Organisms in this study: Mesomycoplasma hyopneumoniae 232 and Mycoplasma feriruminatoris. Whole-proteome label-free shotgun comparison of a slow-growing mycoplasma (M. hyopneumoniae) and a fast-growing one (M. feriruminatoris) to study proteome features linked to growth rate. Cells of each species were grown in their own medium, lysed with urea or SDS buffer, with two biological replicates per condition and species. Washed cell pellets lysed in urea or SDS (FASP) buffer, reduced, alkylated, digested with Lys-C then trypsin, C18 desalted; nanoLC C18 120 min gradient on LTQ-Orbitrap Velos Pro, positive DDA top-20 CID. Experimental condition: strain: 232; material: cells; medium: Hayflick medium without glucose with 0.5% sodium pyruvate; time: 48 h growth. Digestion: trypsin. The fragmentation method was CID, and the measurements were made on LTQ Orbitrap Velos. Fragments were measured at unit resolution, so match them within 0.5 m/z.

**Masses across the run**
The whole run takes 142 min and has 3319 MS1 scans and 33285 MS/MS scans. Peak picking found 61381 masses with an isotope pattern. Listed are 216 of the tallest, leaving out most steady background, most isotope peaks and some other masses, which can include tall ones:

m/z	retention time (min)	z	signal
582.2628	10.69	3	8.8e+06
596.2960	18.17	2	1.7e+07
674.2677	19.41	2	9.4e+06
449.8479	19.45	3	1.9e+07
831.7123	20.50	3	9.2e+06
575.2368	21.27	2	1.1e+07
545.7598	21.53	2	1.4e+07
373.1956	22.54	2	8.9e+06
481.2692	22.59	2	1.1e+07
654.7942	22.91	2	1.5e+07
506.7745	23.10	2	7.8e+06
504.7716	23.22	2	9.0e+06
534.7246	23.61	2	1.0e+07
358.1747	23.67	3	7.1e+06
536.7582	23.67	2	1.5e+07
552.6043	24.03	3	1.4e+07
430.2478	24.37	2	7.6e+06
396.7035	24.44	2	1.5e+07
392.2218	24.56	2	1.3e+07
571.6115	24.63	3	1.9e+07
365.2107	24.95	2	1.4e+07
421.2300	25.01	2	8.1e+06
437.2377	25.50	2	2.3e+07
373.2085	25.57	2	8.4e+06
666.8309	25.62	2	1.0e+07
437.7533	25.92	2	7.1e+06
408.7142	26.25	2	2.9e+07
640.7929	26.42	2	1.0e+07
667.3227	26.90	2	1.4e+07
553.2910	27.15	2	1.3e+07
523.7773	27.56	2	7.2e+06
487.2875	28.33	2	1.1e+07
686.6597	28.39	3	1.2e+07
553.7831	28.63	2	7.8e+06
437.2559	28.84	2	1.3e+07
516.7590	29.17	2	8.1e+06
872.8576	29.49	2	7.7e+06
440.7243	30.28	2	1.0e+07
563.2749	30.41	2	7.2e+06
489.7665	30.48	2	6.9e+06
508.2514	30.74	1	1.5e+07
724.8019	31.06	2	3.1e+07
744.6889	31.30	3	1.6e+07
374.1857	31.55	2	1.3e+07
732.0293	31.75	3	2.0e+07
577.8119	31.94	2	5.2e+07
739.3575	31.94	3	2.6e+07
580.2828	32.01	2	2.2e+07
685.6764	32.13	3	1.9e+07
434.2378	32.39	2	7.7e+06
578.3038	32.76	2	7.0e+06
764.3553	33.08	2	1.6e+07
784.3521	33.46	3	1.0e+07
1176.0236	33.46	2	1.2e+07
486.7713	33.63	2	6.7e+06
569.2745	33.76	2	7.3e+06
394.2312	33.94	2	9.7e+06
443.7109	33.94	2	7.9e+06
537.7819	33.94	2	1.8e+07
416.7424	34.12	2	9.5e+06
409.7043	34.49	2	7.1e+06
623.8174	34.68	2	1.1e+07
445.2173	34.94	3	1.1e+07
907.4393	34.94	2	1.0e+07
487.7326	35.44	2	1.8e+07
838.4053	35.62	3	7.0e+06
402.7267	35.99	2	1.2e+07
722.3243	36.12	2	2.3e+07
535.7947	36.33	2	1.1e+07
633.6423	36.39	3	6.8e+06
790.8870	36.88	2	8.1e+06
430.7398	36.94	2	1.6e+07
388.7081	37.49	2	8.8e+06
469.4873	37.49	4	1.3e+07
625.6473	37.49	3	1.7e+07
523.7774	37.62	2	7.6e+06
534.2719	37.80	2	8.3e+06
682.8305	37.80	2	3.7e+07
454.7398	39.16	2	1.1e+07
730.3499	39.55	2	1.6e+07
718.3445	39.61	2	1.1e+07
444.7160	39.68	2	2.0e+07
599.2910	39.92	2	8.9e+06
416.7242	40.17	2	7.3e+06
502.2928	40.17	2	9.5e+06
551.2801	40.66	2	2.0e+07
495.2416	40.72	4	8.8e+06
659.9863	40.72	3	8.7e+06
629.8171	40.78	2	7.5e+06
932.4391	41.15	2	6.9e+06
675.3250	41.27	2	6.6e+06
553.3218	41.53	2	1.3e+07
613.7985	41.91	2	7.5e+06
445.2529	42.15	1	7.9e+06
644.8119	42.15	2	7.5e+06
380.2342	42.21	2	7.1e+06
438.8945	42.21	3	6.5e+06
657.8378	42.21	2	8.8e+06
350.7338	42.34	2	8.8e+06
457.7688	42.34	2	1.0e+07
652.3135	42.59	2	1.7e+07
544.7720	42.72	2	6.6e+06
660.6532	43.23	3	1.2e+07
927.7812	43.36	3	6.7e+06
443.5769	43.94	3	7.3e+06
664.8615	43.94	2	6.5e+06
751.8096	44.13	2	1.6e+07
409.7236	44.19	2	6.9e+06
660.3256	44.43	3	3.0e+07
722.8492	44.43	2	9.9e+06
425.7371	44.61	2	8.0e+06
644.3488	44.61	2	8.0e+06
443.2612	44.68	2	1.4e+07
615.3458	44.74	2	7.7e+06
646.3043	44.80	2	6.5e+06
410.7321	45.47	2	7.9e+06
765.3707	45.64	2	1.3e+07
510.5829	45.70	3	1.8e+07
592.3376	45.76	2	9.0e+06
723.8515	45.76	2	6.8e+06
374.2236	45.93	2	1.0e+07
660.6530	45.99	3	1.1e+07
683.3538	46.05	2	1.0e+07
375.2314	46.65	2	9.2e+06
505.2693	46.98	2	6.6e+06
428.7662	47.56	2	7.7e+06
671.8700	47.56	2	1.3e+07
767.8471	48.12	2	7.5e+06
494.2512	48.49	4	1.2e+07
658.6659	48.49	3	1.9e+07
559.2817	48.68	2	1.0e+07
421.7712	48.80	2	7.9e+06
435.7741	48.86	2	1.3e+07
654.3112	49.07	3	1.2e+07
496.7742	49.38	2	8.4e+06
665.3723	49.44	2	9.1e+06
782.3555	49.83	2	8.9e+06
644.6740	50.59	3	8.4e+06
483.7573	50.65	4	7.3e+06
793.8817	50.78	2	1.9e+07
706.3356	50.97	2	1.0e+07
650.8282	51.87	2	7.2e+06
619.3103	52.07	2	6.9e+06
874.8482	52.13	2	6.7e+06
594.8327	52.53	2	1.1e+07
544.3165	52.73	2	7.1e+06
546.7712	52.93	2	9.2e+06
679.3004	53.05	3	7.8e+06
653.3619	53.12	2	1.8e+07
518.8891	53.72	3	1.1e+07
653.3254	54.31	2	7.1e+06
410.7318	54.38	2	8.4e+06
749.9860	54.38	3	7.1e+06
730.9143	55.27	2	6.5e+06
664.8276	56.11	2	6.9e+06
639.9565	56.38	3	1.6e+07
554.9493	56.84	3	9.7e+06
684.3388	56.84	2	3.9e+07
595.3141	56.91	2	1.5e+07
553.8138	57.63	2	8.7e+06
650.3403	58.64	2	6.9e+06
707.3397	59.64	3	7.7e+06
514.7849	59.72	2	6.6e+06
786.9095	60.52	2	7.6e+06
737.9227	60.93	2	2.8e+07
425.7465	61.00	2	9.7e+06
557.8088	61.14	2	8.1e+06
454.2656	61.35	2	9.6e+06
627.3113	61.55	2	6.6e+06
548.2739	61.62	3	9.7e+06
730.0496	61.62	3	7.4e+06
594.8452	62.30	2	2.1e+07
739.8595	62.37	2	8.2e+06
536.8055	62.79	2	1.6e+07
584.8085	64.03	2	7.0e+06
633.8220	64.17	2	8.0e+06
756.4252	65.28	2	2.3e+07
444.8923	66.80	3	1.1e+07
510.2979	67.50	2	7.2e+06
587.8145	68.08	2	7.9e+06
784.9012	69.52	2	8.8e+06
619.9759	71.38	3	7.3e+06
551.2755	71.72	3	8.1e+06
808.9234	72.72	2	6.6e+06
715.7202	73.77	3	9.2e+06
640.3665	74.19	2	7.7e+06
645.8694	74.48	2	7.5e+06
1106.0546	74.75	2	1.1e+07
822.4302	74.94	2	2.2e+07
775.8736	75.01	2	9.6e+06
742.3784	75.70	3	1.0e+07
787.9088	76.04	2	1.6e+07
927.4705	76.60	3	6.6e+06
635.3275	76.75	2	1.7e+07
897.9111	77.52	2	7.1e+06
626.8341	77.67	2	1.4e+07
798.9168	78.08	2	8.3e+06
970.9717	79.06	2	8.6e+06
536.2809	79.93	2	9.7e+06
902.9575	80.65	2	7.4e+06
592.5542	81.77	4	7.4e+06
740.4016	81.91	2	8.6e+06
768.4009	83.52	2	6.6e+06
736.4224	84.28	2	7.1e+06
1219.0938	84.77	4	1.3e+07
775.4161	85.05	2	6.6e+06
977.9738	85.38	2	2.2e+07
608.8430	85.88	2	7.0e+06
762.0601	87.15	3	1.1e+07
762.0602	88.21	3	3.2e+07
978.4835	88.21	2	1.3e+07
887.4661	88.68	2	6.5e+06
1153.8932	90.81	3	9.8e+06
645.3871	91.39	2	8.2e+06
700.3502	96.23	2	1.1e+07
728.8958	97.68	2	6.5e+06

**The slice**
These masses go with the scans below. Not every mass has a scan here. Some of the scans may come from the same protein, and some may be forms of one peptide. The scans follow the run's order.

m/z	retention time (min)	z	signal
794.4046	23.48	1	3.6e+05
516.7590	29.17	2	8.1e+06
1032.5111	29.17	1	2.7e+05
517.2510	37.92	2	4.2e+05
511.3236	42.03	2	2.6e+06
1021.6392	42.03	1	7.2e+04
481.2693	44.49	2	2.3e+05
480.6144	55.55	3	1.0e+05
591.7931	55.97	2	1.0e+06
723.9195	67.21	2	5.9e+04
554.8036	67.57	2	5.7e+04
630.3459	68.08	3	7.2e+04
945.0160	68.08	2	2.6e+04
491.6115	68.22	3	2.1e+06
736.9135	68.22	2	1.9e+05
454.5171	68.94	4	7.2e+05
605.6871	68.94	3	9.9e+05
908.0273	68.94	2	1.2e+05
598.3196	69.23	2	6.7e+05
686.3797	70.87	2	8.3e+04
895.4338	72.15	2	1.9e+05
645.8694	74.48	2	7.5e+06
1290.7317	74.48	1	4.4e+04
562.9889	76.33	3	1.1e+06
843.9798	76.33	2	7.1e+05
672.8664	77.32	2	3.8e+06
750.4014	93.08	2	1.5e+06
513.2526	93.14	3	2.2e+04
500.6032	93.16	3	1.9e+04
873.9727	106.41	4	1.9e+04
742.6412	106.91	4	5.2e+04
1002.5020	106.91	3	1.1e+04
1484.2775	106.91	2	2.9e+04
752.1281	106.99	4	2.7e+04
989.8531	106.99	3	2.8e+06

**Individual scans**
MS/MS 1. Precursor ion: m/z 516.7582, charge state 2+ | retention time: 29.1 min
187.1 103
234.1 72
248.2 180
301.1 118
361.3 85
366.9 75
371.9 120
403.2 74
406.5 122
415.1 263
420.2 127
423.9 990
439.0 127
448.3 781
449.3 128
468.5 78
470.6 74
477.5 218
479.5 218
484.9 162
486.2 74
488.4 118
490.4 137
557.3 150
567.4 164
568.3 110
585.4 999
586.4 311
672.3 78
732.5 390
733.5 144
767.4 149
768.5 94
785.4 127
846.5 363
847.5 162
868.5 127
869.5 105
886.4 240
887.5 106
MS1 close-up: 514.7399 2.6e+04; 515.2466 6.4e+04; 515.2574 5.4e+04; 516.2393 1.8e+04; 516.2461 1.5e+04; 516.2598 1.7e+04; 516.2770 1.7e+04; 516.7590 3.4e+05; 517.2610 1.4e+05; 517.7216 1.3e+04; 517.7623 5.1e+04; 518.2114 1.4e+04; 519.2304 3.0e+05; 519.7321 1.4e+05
Best candidate: GENFHSITK
Estimated probability: 99%
Explained peaks:
187.1 → b_2
248.2 → y_2
301.1 → b_3
361.3 → y_3
366.9 → y_6++
420.2 → a_4
423.9 → y_7++
448.3 → y_4
449.3 → y_4 13C
488.4 → y_8++
557.3 → a_5
567.4 → y_5-H2O or b_5-H2O
585.4 → y_5
586.4 → y_5 13C
672.3 → b_6
732.5 → y_6
733.5 → y_6 13C
767.4 → b_7-H2O
768.5 → b_7-H2O 13C
785.4 → b_7
846.5 → y_7
847.5 → y_7 13C
886.4 → b_8
887.5 → b_8 13C

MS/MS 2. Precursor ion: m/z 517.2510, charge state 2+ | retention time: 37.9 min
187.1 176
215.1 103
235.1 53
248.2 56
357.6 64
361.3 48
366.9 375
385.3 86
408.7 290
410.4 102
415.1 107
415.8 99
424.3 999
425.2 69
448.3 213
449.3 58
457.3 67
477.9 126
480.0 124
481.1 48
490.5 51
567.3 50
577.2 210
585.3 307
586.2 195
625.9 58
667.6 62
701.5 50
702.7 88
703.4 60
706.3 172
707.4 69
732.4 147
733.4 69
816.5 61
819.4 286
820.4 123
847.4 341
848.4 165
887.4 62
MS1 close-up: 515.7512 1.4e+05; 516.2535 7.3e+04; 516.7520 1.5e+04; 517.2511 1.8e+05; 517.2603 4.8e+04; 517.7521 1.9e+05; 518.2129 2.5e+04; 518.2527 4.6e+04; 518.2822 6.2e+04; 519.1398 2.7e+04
Relative to scan 1, this peptide measures about 0.99 Da heavier. Recurring here: scan 1's b_2, y_2, y_3, y_4, y_5, y_6, y_6++ and y_7++.
Best candidate: GEN(deam)FHSITK
Estimated probability: 98%
Explained peaks:
187.1 → b_2
248.2 → y_2
361.3 → y_3
366.9 → y_6++
424.3 → y_7++
448.3 → y_4
567.3 → y_5-H2O
585.3 → y_5
586.2 → b_5
732.4 → y_6
733.4 → y_6 13C
847.4 → y_7
848.4 → y_7 13C
887.4 → b_8

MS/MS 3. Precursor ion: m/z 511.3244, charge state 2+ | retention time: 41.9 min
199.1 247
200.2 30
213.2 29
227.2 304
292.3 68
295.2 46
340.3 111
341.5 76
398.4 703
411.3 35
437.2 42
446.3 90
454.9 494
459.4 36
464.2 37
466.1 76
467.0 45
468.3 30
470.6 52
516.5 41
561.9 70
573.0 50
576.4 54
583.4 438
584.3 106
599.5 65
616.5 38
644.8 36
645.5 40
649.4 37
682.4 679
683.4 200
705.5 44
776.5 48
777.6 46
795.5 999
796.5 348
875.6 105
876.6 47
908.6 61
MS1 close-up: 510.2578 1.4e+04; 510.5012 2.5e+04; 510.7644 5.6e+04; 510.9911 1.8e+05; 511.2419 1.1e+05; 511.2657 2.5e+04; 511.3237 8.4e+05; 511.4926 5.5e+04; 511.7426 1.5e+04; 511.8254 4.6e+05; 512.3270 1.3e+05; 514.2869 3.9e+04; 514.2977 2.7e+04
Best candidate: ILIVHEAVK
Estimated probability: 99%
Explained peaks:
199.1 → a_2
227.2 → b_2
292.3 → y_5++
340.3 → b_3
398.4 → y_7++
411.3 → a_4
446.3 → y_4
454.9 → y_8++
576.4 → b_5
583.4 → y_5
584.3 → y_5 13C
682.4 → y_6
683.4 → y_6 13C
705.5 → b_6
776.5 → b_7
795.5 → y_7
796.5 → y_7 13C
875.6 → b_8
876.6 → b_8 13C
908.6 → y_8

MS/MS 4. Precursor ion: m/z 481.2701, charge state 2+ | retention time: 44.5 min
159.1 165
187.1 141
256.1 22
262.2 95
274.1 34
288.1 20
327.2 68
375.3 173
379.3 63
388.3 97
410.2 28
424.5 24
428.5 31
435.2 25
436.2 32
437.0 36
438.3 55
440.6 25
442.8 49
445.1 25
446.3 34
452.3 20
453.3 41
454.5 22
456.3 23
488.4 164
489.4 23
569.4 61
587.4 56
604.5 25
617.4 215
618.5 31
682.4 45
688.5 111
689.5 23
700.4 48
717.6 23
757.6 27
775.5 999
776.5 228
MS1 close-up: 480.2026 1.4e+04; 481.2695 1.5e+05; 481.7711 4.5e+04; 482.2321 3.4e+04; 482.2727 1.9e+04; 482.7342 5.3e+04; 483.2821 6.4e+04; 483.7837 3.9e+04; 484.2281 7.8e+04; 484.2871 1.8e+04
Best candidate: SVSAEIISR
Estimated probability: 99%
Explained peaks:
159.1 → a_2
187.1 → b_2
256.1 → b_3-H2O
262.2 → y_2
274.1 → b_3
327.2 → b_4-H2O
375.3 → y_3
388.3 → y_7++
446.3 → a_5
456.3 → b_5-H2O
488.4 → y_4
489.4 → y_4 13C
569.4 → b_6-H2O
587.4 → b_6
617.4 → y_5
618.5 → y_5 13C
682.4 → b_7-H2O
688.5 → y_6
689.5 → y_6 13C
700.4 → b_7
757.6 → y_7-H2O
775.5 → y_7
776.5 → y_7 13C

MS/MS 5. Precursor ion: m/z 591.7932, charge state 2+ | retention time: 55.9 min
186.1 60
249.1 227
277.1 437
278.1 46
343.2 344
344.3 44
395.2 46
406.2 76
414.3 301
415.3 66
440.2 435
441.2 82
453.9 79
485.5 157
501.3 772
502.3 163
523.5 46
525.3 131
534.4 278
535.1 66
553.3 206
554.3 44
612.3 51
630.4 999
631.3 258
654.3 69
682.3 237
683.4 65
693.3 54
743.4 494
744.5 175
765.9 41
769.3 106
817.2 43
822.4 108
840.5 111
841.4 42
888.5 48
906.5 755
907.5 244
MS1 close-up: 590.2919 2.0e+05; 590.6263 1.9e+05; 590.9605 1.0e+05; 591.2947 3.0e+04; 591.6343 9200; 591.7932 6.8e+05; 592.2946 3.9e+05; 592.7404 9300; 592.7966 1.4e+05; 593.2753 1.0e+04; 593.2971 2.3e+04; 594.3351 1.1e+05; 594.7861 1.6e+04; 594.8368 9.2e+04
Best candidate: FEYLESAPAR
Estimated probability: 99%
Explained peaks:
249.1 → a_2
277.1 → b_2
343.2 → y_3
414.3 → y_4
415.3 → y_4 13C
440.2 → b_3
441.2 → b_3 13C
453.9 → y_8++
501.3 → y_5
502.3 → y_5 13C
525.3 → a_4
553.3 → b_4
554.3 → b_4 13C
612.3 → y_6-H2O
630.4 → y_6
631.3 → y_6 13C
654.3 → a_5
682.3 → b_5
683.4 → b_5 13C
743.4 → y_7
744.5 → y_7 13C
769.3 → b_6
822.4 → b_7-H2O
840.5 → b_7
841.4 → b_7 13C
888.5 → y_8-H2O
906.5 → y_8
907.5 → y_8 13C

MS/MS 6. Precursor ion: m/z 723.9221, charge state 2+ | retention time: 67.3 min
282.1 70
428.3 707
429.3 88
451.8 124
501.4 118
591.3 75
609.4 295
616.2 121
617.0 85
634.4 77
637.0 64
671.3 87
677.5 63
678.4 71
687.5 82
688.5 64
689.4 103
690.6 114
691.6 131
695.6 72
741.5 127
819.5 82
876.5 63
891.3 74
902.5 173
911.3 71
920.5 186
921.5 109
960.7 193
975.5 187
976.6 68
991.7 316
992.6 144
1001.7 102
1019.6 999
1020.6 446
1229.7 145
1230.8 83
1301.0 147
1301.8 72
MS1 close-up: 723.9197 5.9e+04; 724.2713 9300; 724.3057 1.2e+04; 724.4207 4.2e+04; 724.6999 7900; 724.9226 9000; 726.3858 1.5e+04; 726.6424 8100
Best candidate: RLTGYDITVPLAK
Estimated probability: 99%
Explained peaks:
428.3 → y_4 or b_4
501.4 → y_9-H2O++ or b_9-H2O++
591.3 → b_5
637.0 → y_12-H2O++
678.4 → a_6
689.4 → b_6-NH3
741.5 → y_7
819.5 → b_7
902.5 → b_8-H2O
920.5 → b_8
921.5 → b_8 13C
1019.6 → y_9
1020.6 → y_9 13C
1229.7 → b_11
1230.8 → b_11 13C

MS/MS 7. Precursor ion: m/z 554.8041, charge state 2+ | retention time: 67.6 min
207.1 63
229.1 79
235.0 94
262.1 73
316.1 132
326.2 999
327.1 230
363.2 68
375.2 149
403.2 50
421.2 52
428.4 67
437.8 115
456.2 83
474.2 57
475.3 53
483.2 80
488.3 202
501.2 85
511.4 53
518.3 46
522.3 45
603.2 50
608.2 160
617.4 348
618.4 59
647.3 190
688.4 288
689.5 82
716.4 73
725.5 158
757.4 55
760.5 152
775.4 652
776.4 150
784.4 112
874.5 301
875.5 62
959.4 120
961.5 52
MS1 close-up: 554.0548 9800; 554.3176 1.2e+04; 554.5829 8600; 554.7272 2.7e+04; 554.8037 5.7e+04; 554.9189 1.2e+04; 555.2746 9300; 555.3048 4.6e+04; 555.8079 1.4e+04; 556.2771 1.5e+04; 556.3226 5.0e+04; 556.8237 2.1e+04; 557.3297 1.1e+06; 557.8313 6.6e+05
Against scan 4, this peptide measures about 147.07 Da heavier. Shared peaks include scan 4's y_2, y_3, y_4, y_5, y_6 and y_7. Moved by the same mass: scan 4's b_3 to 421.2 (b_4 here).
Best candidate: FSVSAEIISR
Estimated probability: 99%
Explained peaks:
207.1 → a_2
235.0 → b_2
262.1 → y_2
316.1 → b_3-H2O
375.2 → y_3
403.2 → b_4-H2O
421.2 → b_4
437.8 → y_8++
474.2 → b_5-H2O
488.3 → y_4
603.2 → b_6-H2O
617.4 → y_5
618.4 → y_5 13C
688.4 → y_6
689.5 → y_6 13C
716.4 → b_7-H2O
757.4 → y_7-H2O
775.4 → y_7
776.4 → y_7 13C
874.5 → y_8
875.5 → y_8 13C
961.5 → y_9

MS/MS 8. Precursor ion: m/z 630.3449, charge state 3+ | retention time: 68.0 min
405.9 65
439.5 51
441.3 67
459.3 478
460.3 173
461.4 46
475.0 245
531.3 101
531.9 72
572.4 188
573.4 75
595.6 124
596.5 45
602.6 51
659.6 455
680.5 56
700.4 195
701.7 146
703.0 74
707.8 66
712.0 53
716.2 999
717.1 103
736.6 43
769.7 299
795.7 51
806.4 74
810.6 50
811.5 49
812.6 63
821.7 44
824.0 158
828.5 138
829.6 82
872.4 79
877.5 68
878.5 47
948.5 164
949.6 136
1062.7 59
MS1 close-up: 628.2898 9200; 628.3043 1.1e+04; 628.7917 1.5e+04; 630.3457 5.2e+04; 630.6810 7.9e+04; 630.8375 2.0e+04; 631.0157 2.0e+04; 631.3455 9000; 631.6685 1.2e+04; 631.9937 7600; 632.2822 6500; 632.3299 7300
Best candidate: GAQVHEAIAAIQQLPNTK
Estimated probability: 99%
Explained peaks:
439.5 → b_9++
441.3 → y_4-H2O
459.3 → y_4
460.3 → y_4 13C
475.0 → b_10++
531.3 → b_11++
572.4 → y_5
573.4 → y_5 13C
595.6 → b_12++
659.6 → b_13++
700.4 → y_6
716.2 → b_14++
806.4 → b_8
810.6 → y_7-H2O
821.7 → b_16++
828.5 → y_7
829.6 → y_7 13C
877.5 → b_9
878.5 → b_9 13C
948.5 → b_10

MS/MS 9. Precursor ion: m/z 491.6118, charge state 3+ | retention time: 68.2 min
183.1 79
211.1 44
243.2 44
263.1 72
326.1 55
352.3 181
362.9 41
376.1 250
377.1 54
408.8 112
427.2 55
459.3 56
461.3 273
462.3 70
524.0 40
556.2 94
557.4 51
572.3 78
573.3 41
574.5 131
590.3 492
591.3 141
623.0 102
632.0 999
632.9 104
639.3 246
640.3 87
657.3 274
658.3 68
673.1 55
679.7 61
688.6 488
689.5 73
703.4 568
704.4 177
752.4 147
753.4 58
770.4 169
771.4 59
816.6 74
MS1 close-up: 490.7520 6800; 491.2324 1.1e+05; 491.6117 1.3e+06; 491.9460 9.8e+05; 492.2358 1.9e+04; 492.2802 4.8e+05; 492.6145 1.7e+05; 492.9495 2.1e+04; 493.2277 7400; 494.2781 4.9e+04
Best candidate: PLDTETIIESVKK
Estimated probability: 99%
Explained peaks:
183.1 → a_2
211.1 → b_2
326.1 → b_3
352.3 → y_6++
408.8 → y_7++
427.2 → b_4
461.3 → y_4
462.3 → y_4 13C
524.0 → y_9++
556.2 → b_5
572.3 → y_5-H2O
574.5 → y_10++
590.3 → y_5
591.3 → y_5 13C
623.0 → y_11-H2O++
632.0 → y_11++
639.3 → b_6-H2O
640.3 → b_6-H2O 13C
657.3 → b_6
658.3 → b_6 13C
688.6 → y_12++
703.4 → y_6
704.4 → y_6 13C
752.4 → b_7-H2O
753.4 → b_7-H2O 13C
770.4 → b_7
771.4 → b_7 13C
816.6 → y_7

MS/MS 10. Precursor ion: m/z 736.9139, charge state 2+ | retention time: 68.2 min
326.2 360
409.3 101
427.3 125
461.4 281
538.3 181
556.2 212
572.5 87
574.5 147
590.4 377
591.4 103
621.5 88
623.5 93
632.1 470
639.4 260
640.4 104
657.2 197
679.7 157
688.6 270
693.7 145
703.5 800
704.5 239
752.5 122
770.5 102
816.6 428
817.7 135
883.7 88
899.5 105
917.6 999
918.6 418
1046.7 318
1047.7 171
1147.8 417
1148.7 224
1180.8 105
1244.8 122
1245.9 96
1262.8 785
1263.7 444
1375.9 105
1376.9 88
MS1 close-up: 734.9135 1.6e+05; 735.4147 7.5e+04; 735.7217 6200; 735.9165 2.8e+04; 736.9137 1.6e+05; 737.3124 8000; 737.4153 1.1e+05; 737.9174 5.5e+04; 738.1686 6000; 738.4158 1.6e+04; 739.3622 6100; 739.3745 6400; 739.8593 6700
Same neutral mass as scan 9, in a different charge state and at about the same time. Recurring here: that scan's b_7, y_4, y_5, y_6, y_7, y_10++, y_11++ and y_12++.
Best candidate: PLDTETIIESVKK
Estimated probability: 99%
Explained peaks:
326.2 → b_3
409.3 → b_4-H2O
427.3 → b_4
461.4 → y_4
538.3 → b_5-H2O
556.2 → b_5
572.5 → y_5-H2O
574.5 → y_10++
590.4 → y_5
591.4 → y_5 13C
632.1 → y_11++
639.4 → b_6-H2O
640.4 → b_6-H2O 13C
688.6 → y_12++
703.5 → y_6
704.5 → y_6 13C
752.5 → b_7-H2O
770.5 → b_7
816.6 → y_7
817.7 → y_7 13C
883.7 → b_8
917.6 → y_8
918.6 → y_8 13C
1046.7 → y_9
1047.7 → y_9 13C
1147.8 → y_10
1148.7 → y_10 13C
1244.8 → y_11-H2O
1245.9 → y_11-H2O 13C
1262.8 → y_11
1263.7 → y_11 13C
1375.9 → y_12
1376.9 → y_12 13C

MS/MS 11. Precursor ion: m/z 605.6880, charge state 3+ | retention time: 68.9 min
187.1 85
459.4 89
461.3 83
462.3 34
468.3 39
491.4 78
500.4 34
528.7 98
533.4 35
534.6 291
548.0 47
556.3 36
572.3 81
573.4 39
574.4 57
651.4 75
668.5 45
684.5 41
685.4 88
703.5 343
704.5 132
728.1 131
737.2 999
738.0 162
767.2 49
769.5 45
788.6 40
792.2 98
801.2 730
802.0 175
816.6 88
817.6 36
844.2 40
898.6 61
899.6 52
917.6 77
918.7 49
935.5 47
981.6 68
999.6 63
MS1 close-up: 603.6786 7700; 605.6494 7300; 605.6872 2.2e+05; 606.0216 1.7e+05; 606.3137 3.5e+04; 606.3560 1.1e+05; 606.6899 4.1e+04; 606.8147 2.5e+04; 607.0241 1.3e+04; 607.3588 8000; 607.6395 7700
Compared with scan 9, the neutral mass is about 342.23 Da heavier. Shared peaks include scan 9's y_4, y_6, y_7 and y_10++. Shifted by that mass: scan 9's b_3 to 668.5 (b_6 here), b_4 to 769.5 (b_7 here), b_5 to 898.6 (b_8 here), b_6 to 999.6 (b_9 here).
Best candidate: TIKPLDTETIIESVKK
Estimated probability: 99%
Explained peaks:
187.1 → a_2
459.4 → y_8++ or y_12+++
461.3 → y_4
462.3 → y_4 13C
500.4 → b_9++
534.6 → y_14+++
548.0 → b_10-H2O++
572.3 → y_5-H2O or y_15+++
574.4 → y_10++
651.4 → b_6-NH3
668.5 → b_6
685.4 → y_6-H2O
703.5 → y_6
704.5 → y_6 13C
728.1 → y_13-H2O++
737.2 → y_13++
769.5 → b_7
792.2 → y_14-H2O++
801.2 → y_14++
816.6 → y_7
817.6 → y_7 13C
898.6 → b_8
917.6 → y_8
918.7 → y_8 13C
981.6 → b_9-H2O
999.6 → b_9

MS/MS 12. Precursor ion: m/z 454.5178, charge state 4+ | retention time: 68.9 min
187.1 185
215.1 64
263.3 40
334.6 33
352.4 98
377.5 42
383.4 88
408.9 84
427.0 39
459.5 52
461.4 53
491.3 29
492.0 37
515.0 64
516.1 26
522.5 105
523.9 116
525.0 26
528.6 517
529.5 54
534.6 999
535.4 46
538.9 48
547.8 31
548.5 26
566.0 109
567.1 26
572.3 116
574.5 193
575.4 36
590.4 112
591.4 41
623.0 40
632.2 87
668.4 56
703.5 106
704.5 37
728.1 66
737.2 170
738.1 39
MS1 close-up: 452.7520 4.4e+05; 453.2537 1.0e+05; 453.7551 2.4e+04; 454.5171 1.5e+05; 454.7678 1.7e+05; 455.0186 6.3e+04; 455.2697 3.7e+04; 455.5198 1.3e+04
The same neutral mass as scan 11, at another charge and at about the same time. Recurring here: scan 11's b_6, y_4, y_6, y_10++, y_13++ and y_14+++.
Best candidate: TIKPLDTETIIESVKK
Estimated probability: 99%
Explained peaks:
187.1 → a_2
352.4 → y_6++
383.4 → y_10+++
408.9 → y_7++
461.4 → y_4
523.9 → y_9++
528.6 → y_14-H2O+++
534.6 → y_14+++
572.3 → y_5-H2O or y_15+++
574.5 → y_10++
590.4 → y_5
591.4 → y_5 13C
632.2 → y_11++
668.4 → b_6
703.5 → y_6
704.5 → y_6 13C
737.2 → y_13++

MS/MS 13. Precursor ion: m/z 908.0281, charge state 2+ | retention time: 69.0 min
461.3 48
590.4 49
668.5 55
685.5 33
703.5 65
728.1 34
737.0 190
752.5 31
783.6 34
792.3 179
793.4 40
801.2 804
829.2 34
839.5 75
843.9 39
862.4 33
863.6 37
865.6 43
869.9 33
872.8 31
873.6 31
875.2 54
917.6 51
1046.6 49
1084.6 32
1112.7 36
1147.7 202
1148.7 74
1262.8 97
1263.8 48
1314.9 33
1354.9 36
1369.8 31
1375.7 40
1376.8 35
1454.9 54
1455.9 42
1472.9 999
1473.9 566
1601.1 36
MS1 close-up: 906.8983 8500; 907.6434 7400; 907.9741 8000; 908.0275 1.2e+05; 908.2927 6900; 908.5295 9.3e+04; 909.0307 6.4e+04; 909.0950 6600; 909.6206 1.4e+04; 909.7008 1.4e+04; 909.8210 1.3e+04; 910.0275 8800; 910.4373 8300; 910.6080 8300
Same neutral mass as scan 12, in a different charge state and at about the same time. Shared peaks include scan 12's b_6, y_4, y_5, y_6 and y_13++.
Best candidate: TIKPLDTETIIESVKK
Estimated probability: 99%
Explained peaks:
461.3 → y_4
590.4 → y_5
668.5 → b_6
685.5 → y_6-H2O
703.5 → y_6
737.0 → y_13++
752.5 → b_7-NH3
792.3 → y_14-H2O++
801.2 → y_14++
917.6 → y_8
1046.6 → y_9
1084.6 → a_10
1112.7 → b_10
1147.7 → y_10
1148.7 → y_10 13C
1262.8 → y_11
1263.8 → y_11 13C
1354.9 → b_12
1375.7 → y_12
1376.8 → y_12 13C
1454.9 → y_13-H2O
1472.9 → y_13
1473.9 → y_13 13C

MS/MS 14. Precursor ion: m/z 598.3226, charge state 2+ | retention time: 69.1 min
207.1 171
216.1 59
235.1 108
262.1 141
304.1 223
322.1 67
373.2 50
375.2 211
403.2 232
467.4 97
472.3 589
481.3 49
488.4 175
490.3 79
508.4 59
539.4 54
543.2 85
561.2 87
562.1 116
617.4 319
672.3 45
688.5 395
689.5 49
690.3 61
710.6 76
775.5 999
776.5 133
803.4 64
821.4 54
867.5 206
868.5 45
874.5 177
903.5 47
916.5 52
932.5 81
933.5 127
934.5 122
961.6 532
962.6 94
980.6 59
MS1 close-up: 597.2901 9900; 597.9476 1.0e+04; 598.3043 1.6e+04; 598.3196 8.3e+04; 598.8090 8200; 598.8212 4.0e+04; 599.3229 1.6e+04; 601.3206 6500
Compared with scan 7, the neutral mass is about 87.04 Da heavier. Recurring here: scan 7's y_2, y_3, y_4, y_5, y_6, y_7, y_8 and y_9. Shifted by that mass, divided by the ion's charge: that scan's b_2 to 322.1 (b_3 here), b_4 to 508.4 (b_5 here), y_8++ to 481.3 (y_9++ here).
Best candidate: SFSVSAEIISR
Estimated probability: 99%
Explained peaks:
207.1 → a_2
235.1 → b_2
262.1 → y_2
304.1 → b_3-H2O
322.1 → b_3
375.2 → y_3
403.2 → b_4-H2O
472.3 → y_9-H2O++
481.3 → y_9++
488.4 → y_4
490.3 → b_5-H2O
508.4 → b_5
561.2 → b_6-H2O
617.4 → y_5
688.5 → y_6
689.5 → y_6 13C
690.3 → b_7-H2O
775.5 → y_7
776.5 → y_7 13C
803.4 → b_8-H2O
821.4 → b_8
874.5 → y_8
916.5 → b_9-H2O
961.6 → y_9
962.6 → y_9 13C

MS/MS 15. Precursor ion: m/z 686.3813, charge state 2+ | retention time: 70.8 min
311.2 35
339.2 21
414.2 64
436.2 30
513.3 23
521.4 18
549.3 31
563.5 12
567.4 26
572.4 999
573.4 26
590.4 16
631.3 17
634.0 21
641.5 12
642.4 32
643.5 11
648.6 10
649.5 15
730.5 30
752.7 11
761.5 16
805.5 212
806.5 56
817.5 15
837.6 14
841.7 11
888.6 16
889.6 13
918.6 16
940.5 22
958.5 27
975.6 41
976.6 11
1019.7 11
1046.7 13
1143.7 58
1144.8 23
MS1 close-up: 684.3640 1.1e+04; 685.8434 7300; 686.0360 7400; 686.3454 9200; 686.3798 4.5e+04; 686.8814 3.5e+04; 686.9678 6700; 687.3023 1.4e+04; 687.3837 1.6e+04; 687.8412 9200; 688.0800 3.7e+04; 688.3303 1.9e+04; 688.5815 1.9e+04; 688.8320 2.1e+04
Best candidate: EVPAGIYEVPIGK
Estimated probability: 99%
Explained peaks:
414.2 → y_4
436.2 → b_5-H2O
513.3 → y_5
549.3 → b_6-H2O
567.4 → b_6
572.4 → y_11++
642.4 → y_6
643.5 → y_6 13C
730.5 → b_7
805.5 → y_7
806.5 → y_7 13C
940.5 → b_9-H2O
975.6 → y_9
976.6 → y_9 13C
1143.7 → y_11
1144.8 → y_11 13C

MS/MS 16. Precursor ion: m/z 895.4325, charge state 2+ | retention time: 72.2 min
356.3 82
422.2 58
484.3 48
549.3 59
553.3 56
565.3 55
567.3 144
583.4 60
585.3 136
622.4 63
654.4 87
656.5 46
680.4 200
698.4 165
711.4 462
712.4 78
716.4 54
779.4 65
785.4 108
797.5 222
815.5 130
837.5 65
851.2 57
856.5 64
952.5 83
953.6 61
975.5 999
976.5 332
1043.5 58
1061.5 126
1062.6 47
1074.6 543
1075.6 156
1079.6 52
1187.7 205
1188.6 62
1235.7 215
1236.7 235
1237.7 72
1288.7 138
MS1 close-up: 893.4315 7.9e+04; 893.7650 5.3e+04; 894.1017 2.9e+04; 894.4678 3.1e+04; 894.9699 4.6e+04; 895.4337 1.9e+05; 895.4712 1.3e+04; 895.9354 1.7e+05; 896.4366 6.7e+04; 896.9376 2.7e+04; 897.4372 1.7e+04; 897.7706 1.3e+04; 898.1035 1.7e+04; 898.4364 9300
Best candidate: EGSDLTLVTYGAQVHEA
Estimated probability: 99%
Explained peaks:
356.3 → y_3
484.3 → b_5-H2O
565.3 → y_5-H2O
583.4 → y_5
585.3 → b_6-H2O
654.4 → y_6
698.4 → b_7-H2O
711.4 → y_7
712.4 → y_7 13C
716.4 → b_7
797.5 → b_8-H2O
815.5 → b_8
856.5 → y_8-H2O
975.5 → y_9
976.5 → y_9 13C
1061.5 → b_10-H2O
1062.6 → b_10-H2O 13C
1074.6 → y_10
1075.6 → y_10 13C
1079.6 → b_10
1187.7 → y_11
1188.6 → y_11 13C
1288.7 → y_12

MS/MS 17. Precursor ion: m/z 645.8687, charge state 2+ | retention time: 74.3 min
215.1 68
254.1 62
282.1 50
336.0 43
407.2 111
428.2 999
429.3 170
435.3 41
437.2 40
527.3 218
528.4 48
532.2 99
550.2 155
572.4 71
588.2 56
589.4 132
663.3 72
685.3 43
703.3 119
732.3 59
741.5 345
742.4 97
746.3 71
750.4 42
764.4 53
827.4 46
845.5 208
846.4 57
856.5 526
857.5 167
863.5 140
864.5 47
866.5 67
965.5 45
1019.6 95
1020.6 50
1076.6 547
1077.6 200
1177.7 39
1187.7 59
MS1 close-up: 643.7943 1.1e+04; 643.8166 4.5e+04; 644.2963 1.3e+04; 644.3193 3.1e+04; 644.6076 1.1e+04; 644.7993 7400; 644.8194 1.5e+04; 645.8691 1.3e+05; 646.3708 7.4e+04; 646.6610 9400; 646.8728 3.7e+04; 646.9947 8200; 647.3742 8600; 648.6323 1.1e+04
Compared with scan 6, this peptide measures about 156.11 Da lighter. Shared peaks include scan 6's y_7 and y_9. Moved by the same mass: scan 6's b_5 to 435.3 (b_4 here), b_7 to 663.3 (b_6 here), b_8 to 764.4 (b_7 here).
Best candidate: LTGYDITVPLAK
Estimated probability: 99%
Explained peaks:
215.1 → b_2
254.1 → b_3-H2O
407.2 → a_4
428.2 → y_4
429.3 → y_4 13C
435.3 → b_4
527.3 → y_5
528.4 → y_5 13C
532.2 → b_5-H2O
550.2 → b_5
589.4 → y_11++
663.3 → b_6
741.5 → y_7
742.4 → y_7 13C
746.3 → b_7-H2O
764.4 → b_7
845.5 → b_8-H2O
846.4 → b_8-H2O 13C
856.5 → y_8
857.5 → y_8 13C
863.5 → b_8
864.5 → b_8 13C
1019.6 → y_9
1020.6 → y_9 13C
1076.6 → y_10
1077.6 → y_10 13C
1177.7 → y_11

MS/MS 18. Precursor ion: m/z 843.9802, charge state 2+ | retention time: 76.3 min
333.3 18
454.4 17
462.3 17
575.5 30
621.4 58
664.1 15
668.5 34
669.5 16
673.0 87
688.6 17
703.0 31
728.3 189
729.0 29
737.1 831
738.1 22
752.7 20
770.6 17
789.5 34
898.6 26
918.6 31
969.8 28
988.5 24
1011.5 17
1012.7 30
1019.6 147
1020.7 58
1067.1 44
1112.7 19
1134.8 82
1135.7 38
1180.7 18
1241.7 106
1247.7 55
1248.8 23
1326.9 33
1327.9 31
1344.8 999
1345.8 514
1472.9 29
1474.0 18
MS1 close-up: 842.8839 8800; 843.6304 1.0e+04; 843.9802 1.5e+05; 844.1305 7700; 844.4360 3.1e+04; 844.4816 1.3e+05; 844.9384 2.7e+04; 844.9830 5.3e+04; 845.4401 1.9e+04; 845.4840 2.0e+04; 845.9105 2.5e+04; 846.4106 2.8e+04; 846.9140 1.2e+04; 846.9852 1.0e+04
Against scan 13, the neutral mass is about 128.10 Da lighter. Recurring here: scan 13's b_6 and b_10. Shifted by that mass: that scan's y_4 to 333.3 (y_3 here), y_5 to 462.3 (y_4 here), y_6 to 575.5 (y_5 here), y_8 to 789.5 (y_7 here), y_9 to 918.6 (y_8 here).
Best candidate: TIKPLDTETIIESVK
Estimated probability: 99%
Explained peaks:
333.3 → y_3
462.3 → y_4
575.5 → y_5
668.5 → b_6
669.5 → b_6 13C
673.0 → y_12++
688.6 → y_6
728.3 → y_13-H2O++
737.1 → y_13++
789.5 → y_7
898.6 → b_8
918.6 → y_8
1019.6 → y_9
1020.7 → y_9 13C
1112.7 → b_10
1134.8 → y_10
1135.7 → y_10 13C
1247.7 → y_11
1248.8 → y_11 13C
1344.8 → y_12
1345.8 → y_12 13C
1472.9 → y_13
1474.0 → y_13 13C

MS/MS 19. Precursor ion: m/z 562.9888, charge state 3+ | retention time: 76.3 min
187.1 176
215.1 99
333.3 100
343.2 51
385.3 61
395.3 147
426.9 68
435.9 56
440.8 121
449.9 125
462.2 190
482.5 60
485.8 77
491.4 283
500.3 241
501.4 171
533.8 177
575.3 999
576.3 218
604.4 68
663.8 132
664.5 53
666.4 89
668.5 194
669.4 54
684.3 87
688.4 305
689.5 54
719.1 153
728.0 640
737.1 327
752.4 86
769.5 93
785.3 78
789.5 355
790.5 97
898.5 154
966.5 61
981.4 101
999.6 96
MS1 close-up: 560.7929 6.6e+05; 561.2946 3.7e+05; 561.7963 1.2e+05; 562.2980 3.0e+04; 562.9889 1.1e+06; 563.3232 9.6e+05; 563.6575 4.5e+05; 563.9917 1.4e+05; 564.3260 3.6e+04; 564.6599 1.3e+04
The same neutral mass as scan 18, at another charge and at about the same time. Shared peaks include that scan's b_6, b_8, y_3, y_4, y_5, y_6, y_7 and y_13++.
Best candidate: TIKPLDTETIIESVK
Estimated probability: 99%
Explained peaks:
187.1 → a_2
215.1 → b_2
333.3 → y_3
343.2 → b_3
385.3 → b_7++
395.3 → y_7++
440.8 → b_8-H2O++
449.9 → b_8++
462.2 → y_4
491.4 → b_9-H2O++
500.3 → b_9++
575.3 → y_5
576.3 → y_5 13C
604.4 → b_11-H2O++
663.8 → y_12-H2O++
668.5 → b_6
669.4 → b_6 13C
688.4 → y_6
689.5 → y_6 13C
728.0 → y_13-H2O++
737.1 → y_13++
752.4 → b_7-NH3
769.5 → b_7
789.5 → y_7
790.5 → y_7 13C
898.5 → b_8
999.6 → b_9

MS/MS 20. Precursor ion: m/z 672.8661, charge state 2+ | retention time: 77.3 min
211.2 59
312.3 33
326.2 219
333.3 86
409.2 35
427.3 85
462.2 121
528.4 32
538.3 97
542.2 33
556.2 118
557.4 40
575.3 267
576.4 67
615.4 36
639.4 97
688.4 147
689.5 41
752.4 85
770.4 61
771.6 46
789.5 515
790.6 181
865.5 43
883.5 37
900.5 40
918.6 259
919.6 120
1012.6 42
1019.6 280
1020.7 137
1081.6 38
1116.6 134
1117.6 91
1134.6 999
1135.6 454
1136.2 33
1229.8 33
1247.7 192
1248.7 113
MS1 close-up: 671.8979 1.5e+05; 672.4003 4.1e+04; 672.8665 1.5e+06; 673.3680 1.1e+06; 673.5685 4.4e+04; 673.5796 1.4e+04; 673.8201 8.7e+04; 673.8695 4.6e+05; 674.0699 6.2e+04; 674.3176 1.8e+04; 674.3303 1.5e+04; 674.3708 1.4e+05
Against scan 10, the neutral mass is about 128.10 Da lighter. Shared peaks include scan 10's b_3, b_4, b_5, b_7 and b_8. Moved by the same mass: scan 10's y_4 to 333.3 (y_3 here), y_5 to 462.2 (y_4 here), y_6 to 575.3 (y_5 here), y_7 to 688.4 (y_6 here), y_8 to 789.5 (y_7 here).
Best candidate: PLDTETIIESVK
Estimated probability: 99%
Explained peaks:
211.2 → b_2
326.2 → b_3
333.3 → y_3
409.2 → b_4-H2O
427.3 → b_4
462.2 → y_4
528.4 → a_5
538.3 → b_5-H2O
556.2 → b_5
575.3 → y_5
576.4 → y_5 13C
615.4 → y_11-H2O++
639.4 → b_6-H2O
688.4 → y_6
689.5 → y_6 13C
752.4 → b_7-H2O
770.4 → b_7
789.5 → y_7
790.6 → y_7 13C
865.5 → b_8-H2O
883.5 → b_8
900.5 → y_8-H2O
918.6 → y_8
919.6 → y_8 13C
1012.6 → b_9
1019.6 → y_9
1020.7 → y_9 13C
1081.6 → b_10-H2O
1116.6 → y_10-H2O
1134.6 → y_10
1135.6 → y_10 13C
1229.8 → y_11-H2O
1247.7 → y_11
1248.7 → y_11 13C

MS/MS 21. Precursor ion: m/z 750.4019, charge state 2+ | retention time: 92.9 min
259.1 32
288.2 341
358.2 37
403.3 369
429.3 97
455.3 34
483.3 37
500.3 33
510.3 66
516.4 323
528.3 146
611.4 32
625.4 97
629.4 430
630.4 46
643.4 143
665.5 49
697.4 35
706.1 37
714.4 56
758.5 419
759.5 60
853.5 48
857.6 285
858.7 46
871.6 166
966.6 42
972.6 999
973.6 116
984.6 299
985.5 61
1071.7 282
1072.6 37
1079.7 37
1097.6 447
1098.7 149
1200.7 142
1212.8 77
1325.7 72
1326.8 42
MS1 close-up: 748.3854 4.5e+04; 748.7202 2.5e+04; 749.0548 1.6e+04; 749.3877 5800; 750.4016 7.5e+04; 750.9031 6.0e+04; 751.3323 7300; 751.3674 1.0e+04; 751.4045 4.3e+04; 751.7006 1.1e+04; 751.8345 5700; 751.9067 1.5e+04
Best candidate: GLEEVDVELIDLR
Estimated probability: 99%
Explained peaks:
288.2 → y_2
403.3 → y_3
429.3 → b_4 or y_7++
500.3 → a_5
510.3 → b_5-H2O
516.4 → y_4
528.3 → b_5
611.4 → y_5-H2O
625.4 → b_6-H2O
629.4 → y_5
630.4 → y_5 13C
643.4 → b_6
665.5 → y_11++
714.4 → a_7
758.5 → y_6
759.5 → y_6 13C
853.5 → b_8-H2O
857.6 → y_7
858.7 → y_7 13C
871.6 → b_8
966.6 → b_9-H2O
972.6 → y_8
973.6 → y_8 13C
984.6 → b_9
985.5 → b_9 13C
1071.7 → y_9
1072.6 → y_9 13C
1079.7 → b_10-H2O
1097.6 → b_10
1098.7 → b_10 13C
1200.7 → y_10
1212.8 → b_11
1325.7 → b_12
1326.8 → b_12 13C

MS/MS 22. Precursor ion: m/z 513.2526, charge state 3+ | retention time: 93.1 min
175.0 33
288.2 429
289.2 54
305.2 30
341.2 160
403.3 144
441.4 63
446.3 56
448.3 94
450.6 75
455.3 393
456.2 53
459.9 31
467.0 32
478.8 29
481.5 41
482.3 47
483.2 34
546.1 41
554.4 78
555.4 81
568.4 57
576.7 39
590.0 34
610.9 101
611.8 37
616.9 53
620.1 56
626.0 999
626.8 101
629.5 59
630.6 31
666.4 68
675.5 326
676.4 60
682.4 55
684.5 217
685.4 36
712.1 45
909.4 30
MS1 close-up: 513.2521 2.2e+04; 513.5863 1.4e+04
Relative to scan 21, this peptide measures about 37.95 Da heavier. The peaks in common include that scan's y_2, y_3 and y_5. Moved by the same mass, divided by the ion's charge: scan 21's b_8 to 909.4, y_11++ to 684.5.
Best candidate: GLEEVDVELIDLR with a calcium ion in place of two protons (+37.947 Da); the site is not settled
Estimated probability: 90%
Explained peaks:
175.0 → y_1
288.2 → y_2
403.3 → y_3
448.3 → y_7++
455.3 → b_8++
555.4 → y_9++
568.4 → b_10++
610.9 → y_10-H2O++
620.1 → y_10++
626.0 → b_11++
629.5 → y_5
630.6 → y_5 13C
675.5 → y_11-H2O++
682.4 → b_12++
684.5 → y_11++
909.4 → b_8

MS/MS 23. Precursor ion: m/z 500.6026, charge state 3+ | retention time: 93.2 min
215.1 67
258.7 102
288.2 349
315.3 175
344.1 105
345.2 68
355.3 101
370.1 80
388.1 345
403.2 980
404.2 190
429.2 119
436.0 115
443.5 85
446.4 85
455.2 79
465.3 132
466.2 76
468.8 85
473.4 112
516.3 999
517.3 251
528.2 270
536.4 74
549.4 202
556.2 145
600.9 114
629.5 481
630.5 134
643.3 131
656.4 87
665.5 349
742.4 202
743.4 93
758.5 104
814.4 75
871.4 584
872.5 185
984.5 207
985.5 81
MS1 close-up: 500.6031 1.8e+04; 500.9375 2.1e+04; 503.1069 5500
The same neutral mass as scan 21, in a different charge state and at about the same time. Shared peaks include scan 21's b_8, b_9, y_2, y_3, y_4, y_5, y_6 and y_11++.
Best candidate: GLEEVDVELIDLR
Estimated probability: 99%
Explained peaks:
215.1 → b_4++
258.7 → y_4++
288.2 → y_2
315.3 → y_5++
403.2 → y_3
404.2 → y_3 13C
429.2 → b_4
436.0 → b_8++
516.3 → y_4
517.3 → y_4 13C
528.2 → b_5
536.4 → y_9++
549.4 → b_10++
600.9 → y_10++
629.5 → y_5
630.5 → y_5 13C
643.3 → b_6
656.4 → y_11-H2O++
665.5 → y_11++
742.4 → b_7
743.4 → b_7 13C
758.5 → y_6
871.4 → b_8
872.5 → b_8 13C
984.5 → b_9
985.5 → b_9 13C

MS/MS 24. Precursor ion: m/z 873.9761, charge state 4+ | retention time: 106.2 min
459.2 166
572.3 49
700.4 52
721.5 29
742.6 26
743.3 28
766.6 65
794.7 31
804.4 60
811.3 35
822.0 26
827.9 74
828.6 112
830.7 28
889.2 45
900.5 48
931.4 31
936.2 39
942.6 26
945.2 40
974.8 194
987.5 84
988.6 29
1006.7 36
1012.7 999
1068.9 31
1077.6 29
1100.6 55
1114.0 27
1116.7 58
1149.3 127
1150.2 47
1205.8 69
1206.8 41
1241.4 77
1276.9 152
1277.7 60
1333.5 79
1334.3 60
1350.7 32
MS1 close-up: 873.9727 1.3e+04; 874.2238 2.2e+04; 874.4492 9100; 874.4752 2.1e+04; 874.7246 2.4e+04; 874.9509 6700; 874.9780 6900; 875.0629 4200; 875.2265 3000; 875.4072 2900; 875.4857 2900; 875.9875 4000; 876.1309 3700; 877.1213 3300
Compared with scan 8, this peptide measures about 1603.86 Da heavier. Shared peaks include that scan's y_4, y_5, y_6 and y_7. Shifted by that mass, divided by the ion's charge: that scan's b_10++ to 1276.9 (b_25++ here), b_11++ to 1333.5 (b_26++ here).
Best candidate: ANVIKEGSDLTLVTYGAQVHEAIAAIQQLPNTK
Estimated probability: 90%
Explained peaks:
459.2 → y_4
572.3 → y_5
700.4 → y_6
721.5 → b_14++
828.6 → y_7
945.2 → y_18++
974.8 → b_28+++
1012.7 → y_9
1149.3 → b_22++
1205.8 → b_23++
1276.9 → b_25++
1333.5 → b_26++

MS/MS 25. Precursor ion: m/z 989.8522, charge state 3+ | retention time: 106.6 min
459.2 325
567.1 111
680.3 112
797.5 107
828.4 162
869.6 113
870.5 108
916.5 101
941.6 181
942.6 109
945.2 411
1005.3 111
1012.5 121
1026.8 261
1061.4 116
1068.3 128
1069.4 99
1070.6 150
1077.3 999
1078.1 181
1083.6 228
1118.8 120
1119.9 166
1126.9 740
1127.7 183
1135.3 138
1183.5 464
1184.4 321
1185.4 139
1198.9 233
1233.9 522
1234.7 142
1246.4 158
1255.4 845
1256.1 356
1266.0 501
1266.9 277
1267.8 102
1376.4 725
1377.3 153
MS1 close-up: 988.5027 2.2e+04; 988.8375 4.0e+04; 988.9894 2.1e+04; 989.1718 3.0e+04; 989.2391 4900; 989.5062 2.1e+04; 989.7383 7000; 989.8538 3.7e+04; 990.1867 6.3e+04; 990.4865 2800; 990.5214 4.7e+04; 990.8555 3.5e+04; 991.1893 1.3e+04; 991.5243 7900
Against scan 24, the neutral mass is about 525.34 Da lighter. Recurring here: that scan's y_4, y_7, y_9 and y_18++. Shifted by that mass, divided by the ion's charge: scan 24's b_26++ to 1070.6 (b_21++ here).
Best candidate: EGSDLTLVTYGAQVHEAIAAIQQLPNTK
Estimated probability: 90%
Explained peaks:
459.2 → y_4
797.5 → b_8-H2O
828.4 → y_7
916.5 → b_9 or y_17++
941.6 → y_8
942.6 → y_8 13C
945.2 → y_18++
1012.5 → y_9
1026.8 → y_19++
1061.4 → b_10-H2O or b_21-H2O++
1068.3 → y_20-H2O++
1070.6 → b_21++
1077.3 → y_20++
1083.6 → y_10
1126.9 → y_21++
1183.5 → y_22++
1198.9 → b_23++
1233.9 → y_23++
1246.4 → b_24-H2O++
1255.4 → b_24++

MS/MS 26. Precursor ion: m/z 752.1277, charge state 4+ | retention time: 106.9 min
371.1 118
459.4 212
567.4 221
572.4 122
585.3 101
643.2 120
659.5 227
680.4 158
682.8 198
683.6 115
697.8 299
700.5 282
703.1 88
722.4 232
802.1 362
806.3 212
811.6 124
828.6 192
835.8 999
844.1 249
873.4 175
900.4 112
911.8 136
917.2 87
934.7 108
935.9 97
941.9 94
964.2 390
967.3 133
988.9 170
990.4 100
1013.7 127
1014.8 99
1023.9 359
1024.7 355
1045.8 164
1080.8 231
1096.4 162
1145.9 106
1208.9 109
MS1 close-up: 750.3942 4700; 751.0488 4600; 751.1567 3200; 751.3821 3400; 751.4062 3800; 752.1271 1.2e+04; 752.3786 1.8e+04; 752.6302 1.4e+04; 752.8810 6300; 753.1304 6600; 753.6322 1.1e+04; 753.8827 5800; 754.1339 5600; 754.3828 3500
Relative to scan 25, this peptide measures about 37.95 Da heavier. Recurring here: that scan's y_4 and y_7. Moved by the same mass, divided by the ion's charge: that scan's y_18++ to 964.2, y_19++ to 1045.8, y_20++ to 1096.4, y_21++ to 1145.9.
Best candidate: EGSDLTLVTYGAQVHEAIAAIQQLPNTK, carrying a calcium ion in place of two protons (+37.947 Da) at an undetermined site
Estimated probability: 90%
Explained peaks:
459.4 → y_4
572.4 → y_5
585.3 → b_6-H2O
643.2 → y_18+++
697.8 → y_19+++
700.5 → y_6
802.1 → y_22+++
811.6 → y_7-NH3
828.6 → y_7
835.8 → y_23+++ or y_15++
873.4 → y_24+++
900.4 → y_16++
911.8 → y_25+++
964.2 → y_18++
1023.9 → b_20-H2O++
1045.8 → y_19++
1080.8 → b_21-H2O++
1096.4 → y_20++
1145.9 → y_21++
1208.9 → b_23-H2O++

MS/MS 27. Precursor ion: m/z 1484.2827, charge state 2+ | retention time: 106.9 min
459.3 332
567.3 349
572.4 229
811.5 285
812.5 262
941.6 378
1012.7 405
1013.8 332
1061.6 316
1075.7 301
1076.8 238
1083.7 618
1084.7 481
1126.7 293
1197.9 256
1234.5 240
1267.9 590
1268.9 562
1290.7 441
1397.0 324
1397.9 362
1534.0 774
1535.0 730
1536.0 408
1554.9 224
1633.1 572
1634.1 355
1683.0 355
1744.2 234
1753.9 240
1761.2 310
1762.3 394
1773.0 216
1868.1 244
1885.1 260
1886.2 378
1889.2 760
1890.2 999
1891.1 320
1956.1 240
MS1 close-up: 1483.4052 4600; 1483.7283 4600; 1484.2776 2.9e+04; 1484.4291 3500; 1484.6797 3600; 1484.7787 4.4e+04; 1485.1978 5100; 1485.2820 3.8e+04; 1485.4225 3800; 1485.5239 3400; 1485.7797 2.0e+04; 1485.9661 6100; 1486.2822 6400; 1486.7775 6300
Same neutral mass as scan 25, at another charge and at about the same time. Recurring here: that scan's y_4, y_8, y_9, y_10 and y_21++.
Best candidate: EGSDLTLVTYGAQVHEAIAAIQQLPNTK
Estimated probability: 90%
Explained peaks:
459.3 → y_4
572.4 → y_5
811.5 → y_7-NH3
941.6 → y_8
1012.7 → y_9
1013.8 → y_9 13C
1061.6 → b_10-H2O
1083.7 → y_10
1084.7 → y_10 13C
1126.7 → y_21++
1267.9 → y_12
1268.9 → y_12 13C
1397.0 → y_13
1534.0 → y_14
1535.0 → y_14 13C
1554.9 → b_15-NH3
1633.1 → y_15
1634.1 → y_15 13C
1683.0 → b_16-H2O
1744.2 → y_16-NH3
1753.9 → b_17-H2O
1761.2 → y_16
1762.3 → y_16 13C
1868.1 → b_18-NH3
1885.1 → b_18
1889.2 → y_18
1890.2 → y_18 13C
1956.1 → b_19

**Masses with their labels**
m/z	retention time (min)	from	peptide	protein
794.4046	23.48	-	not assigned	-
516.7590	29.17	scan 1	GENFHSITK	pdhB
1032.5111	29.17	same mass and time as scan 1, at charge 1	GENFHSITK	pdhB
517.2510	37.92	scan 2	GEN(deam)FHSITK	pdhB
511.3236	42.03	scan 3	ILIVHEAVK	pdhB
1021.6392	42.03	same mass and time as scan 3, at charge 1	ILIVHEAVK	pdhB
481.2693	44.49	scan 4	SVSAEIISR	pdhB
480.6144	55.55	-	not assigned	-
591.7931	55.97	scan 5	FEYLESAPAR	pdhB
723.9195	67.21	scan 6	RLTGYDITVPLAK	pdhB
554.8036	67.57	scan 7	FSVSAEIISR	pdhB
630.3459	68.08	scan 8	GAQVHEAIAAIQQLPNTK	pdhB
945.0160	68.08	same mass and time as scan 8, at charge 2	GAQVHEAIAAIQQLPNTK	pdhB
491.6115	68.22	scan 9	PLDTETIIESVKK	pdhB
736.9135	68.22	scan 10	PLDTETIIESVKK	pdhB
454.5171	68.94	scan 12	TIKPLDTETIIESVKK	pdhB
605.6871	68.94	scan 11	TIKPLDTETIIESVKK	pdhB
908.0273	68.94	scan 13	TIKPLDTETIIESVKK	pdhB
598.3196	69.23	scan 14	SFSVSAEIISR	pdhB
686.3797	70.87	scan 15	EVPAGIYEVPIGK	pdhB
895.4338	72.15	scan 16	EGSDLTLVTYGAQVHEA	pdhB
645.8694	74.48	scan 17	LTGYDITVPLAK	pdhB
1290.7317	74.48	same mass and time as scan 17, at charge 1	LTGYDITVPLAK	pdhB
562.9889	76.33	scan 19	TIKPLDTETIIESVK	pdhB
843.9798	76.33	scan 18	TIKPLDTETIIESVK	pdhB
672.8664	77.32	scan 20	PLDTETIIESVK	pdhB
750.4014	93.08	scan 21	GLEEVDVELIDLR	pdhB
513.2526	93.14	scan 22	GLEEVDVELIDLR with a calcium ion in place of two protons (+37.947 Da) (unlocalised)	pdhB
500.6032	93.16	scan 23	GLEEVDVELIDLR	pdhB
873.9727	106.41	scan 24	ANVIKEGSDLTLVTYGAQVHEAIAAIQQLPNTK	pdhB
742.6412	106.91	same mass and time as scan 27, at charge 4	EGSDLTLVTYGAQVHEAIAAIQQLPNTK	pdhB
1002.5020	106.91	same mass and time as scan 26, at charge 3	EGSDLTLVTYGAQVHEAIAAIQQLPNTK plus a calcium ion in place of two protons (+37.947 Da), site not determined	pdhB
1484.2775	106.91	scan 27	EGSDLTLVTYGAQVHEAIAAIQQLPNTK	pdhB
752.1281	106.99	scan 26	EGSDLTLVTYGAQVHEAIAAIQQLPNTK, carrying a calcium ion in place of two protons (+37.947 Da) at an undetermined site	pdhB
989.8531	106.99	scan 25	EGSDLTLVTYGAQVHEAIAAIQQLPNTK	pdhB

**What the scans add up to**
- Scans 1, 2, 3, 4, 5, 6, 7, 8, 9, 10, 11, 12, 13, 14, 15, 16, 17, 18, 19, 20, 21, 22, 23, 24, 25, 26 and 27: 18 peptides of Pyruvate dehydrogenase (Lipoamide) e1-beta chain (pdhB, Q601D8, Mesomycoplasma hyopneumoniae). These scans cover residues 188-262, 266-285 and 291-321 of its 334 residues.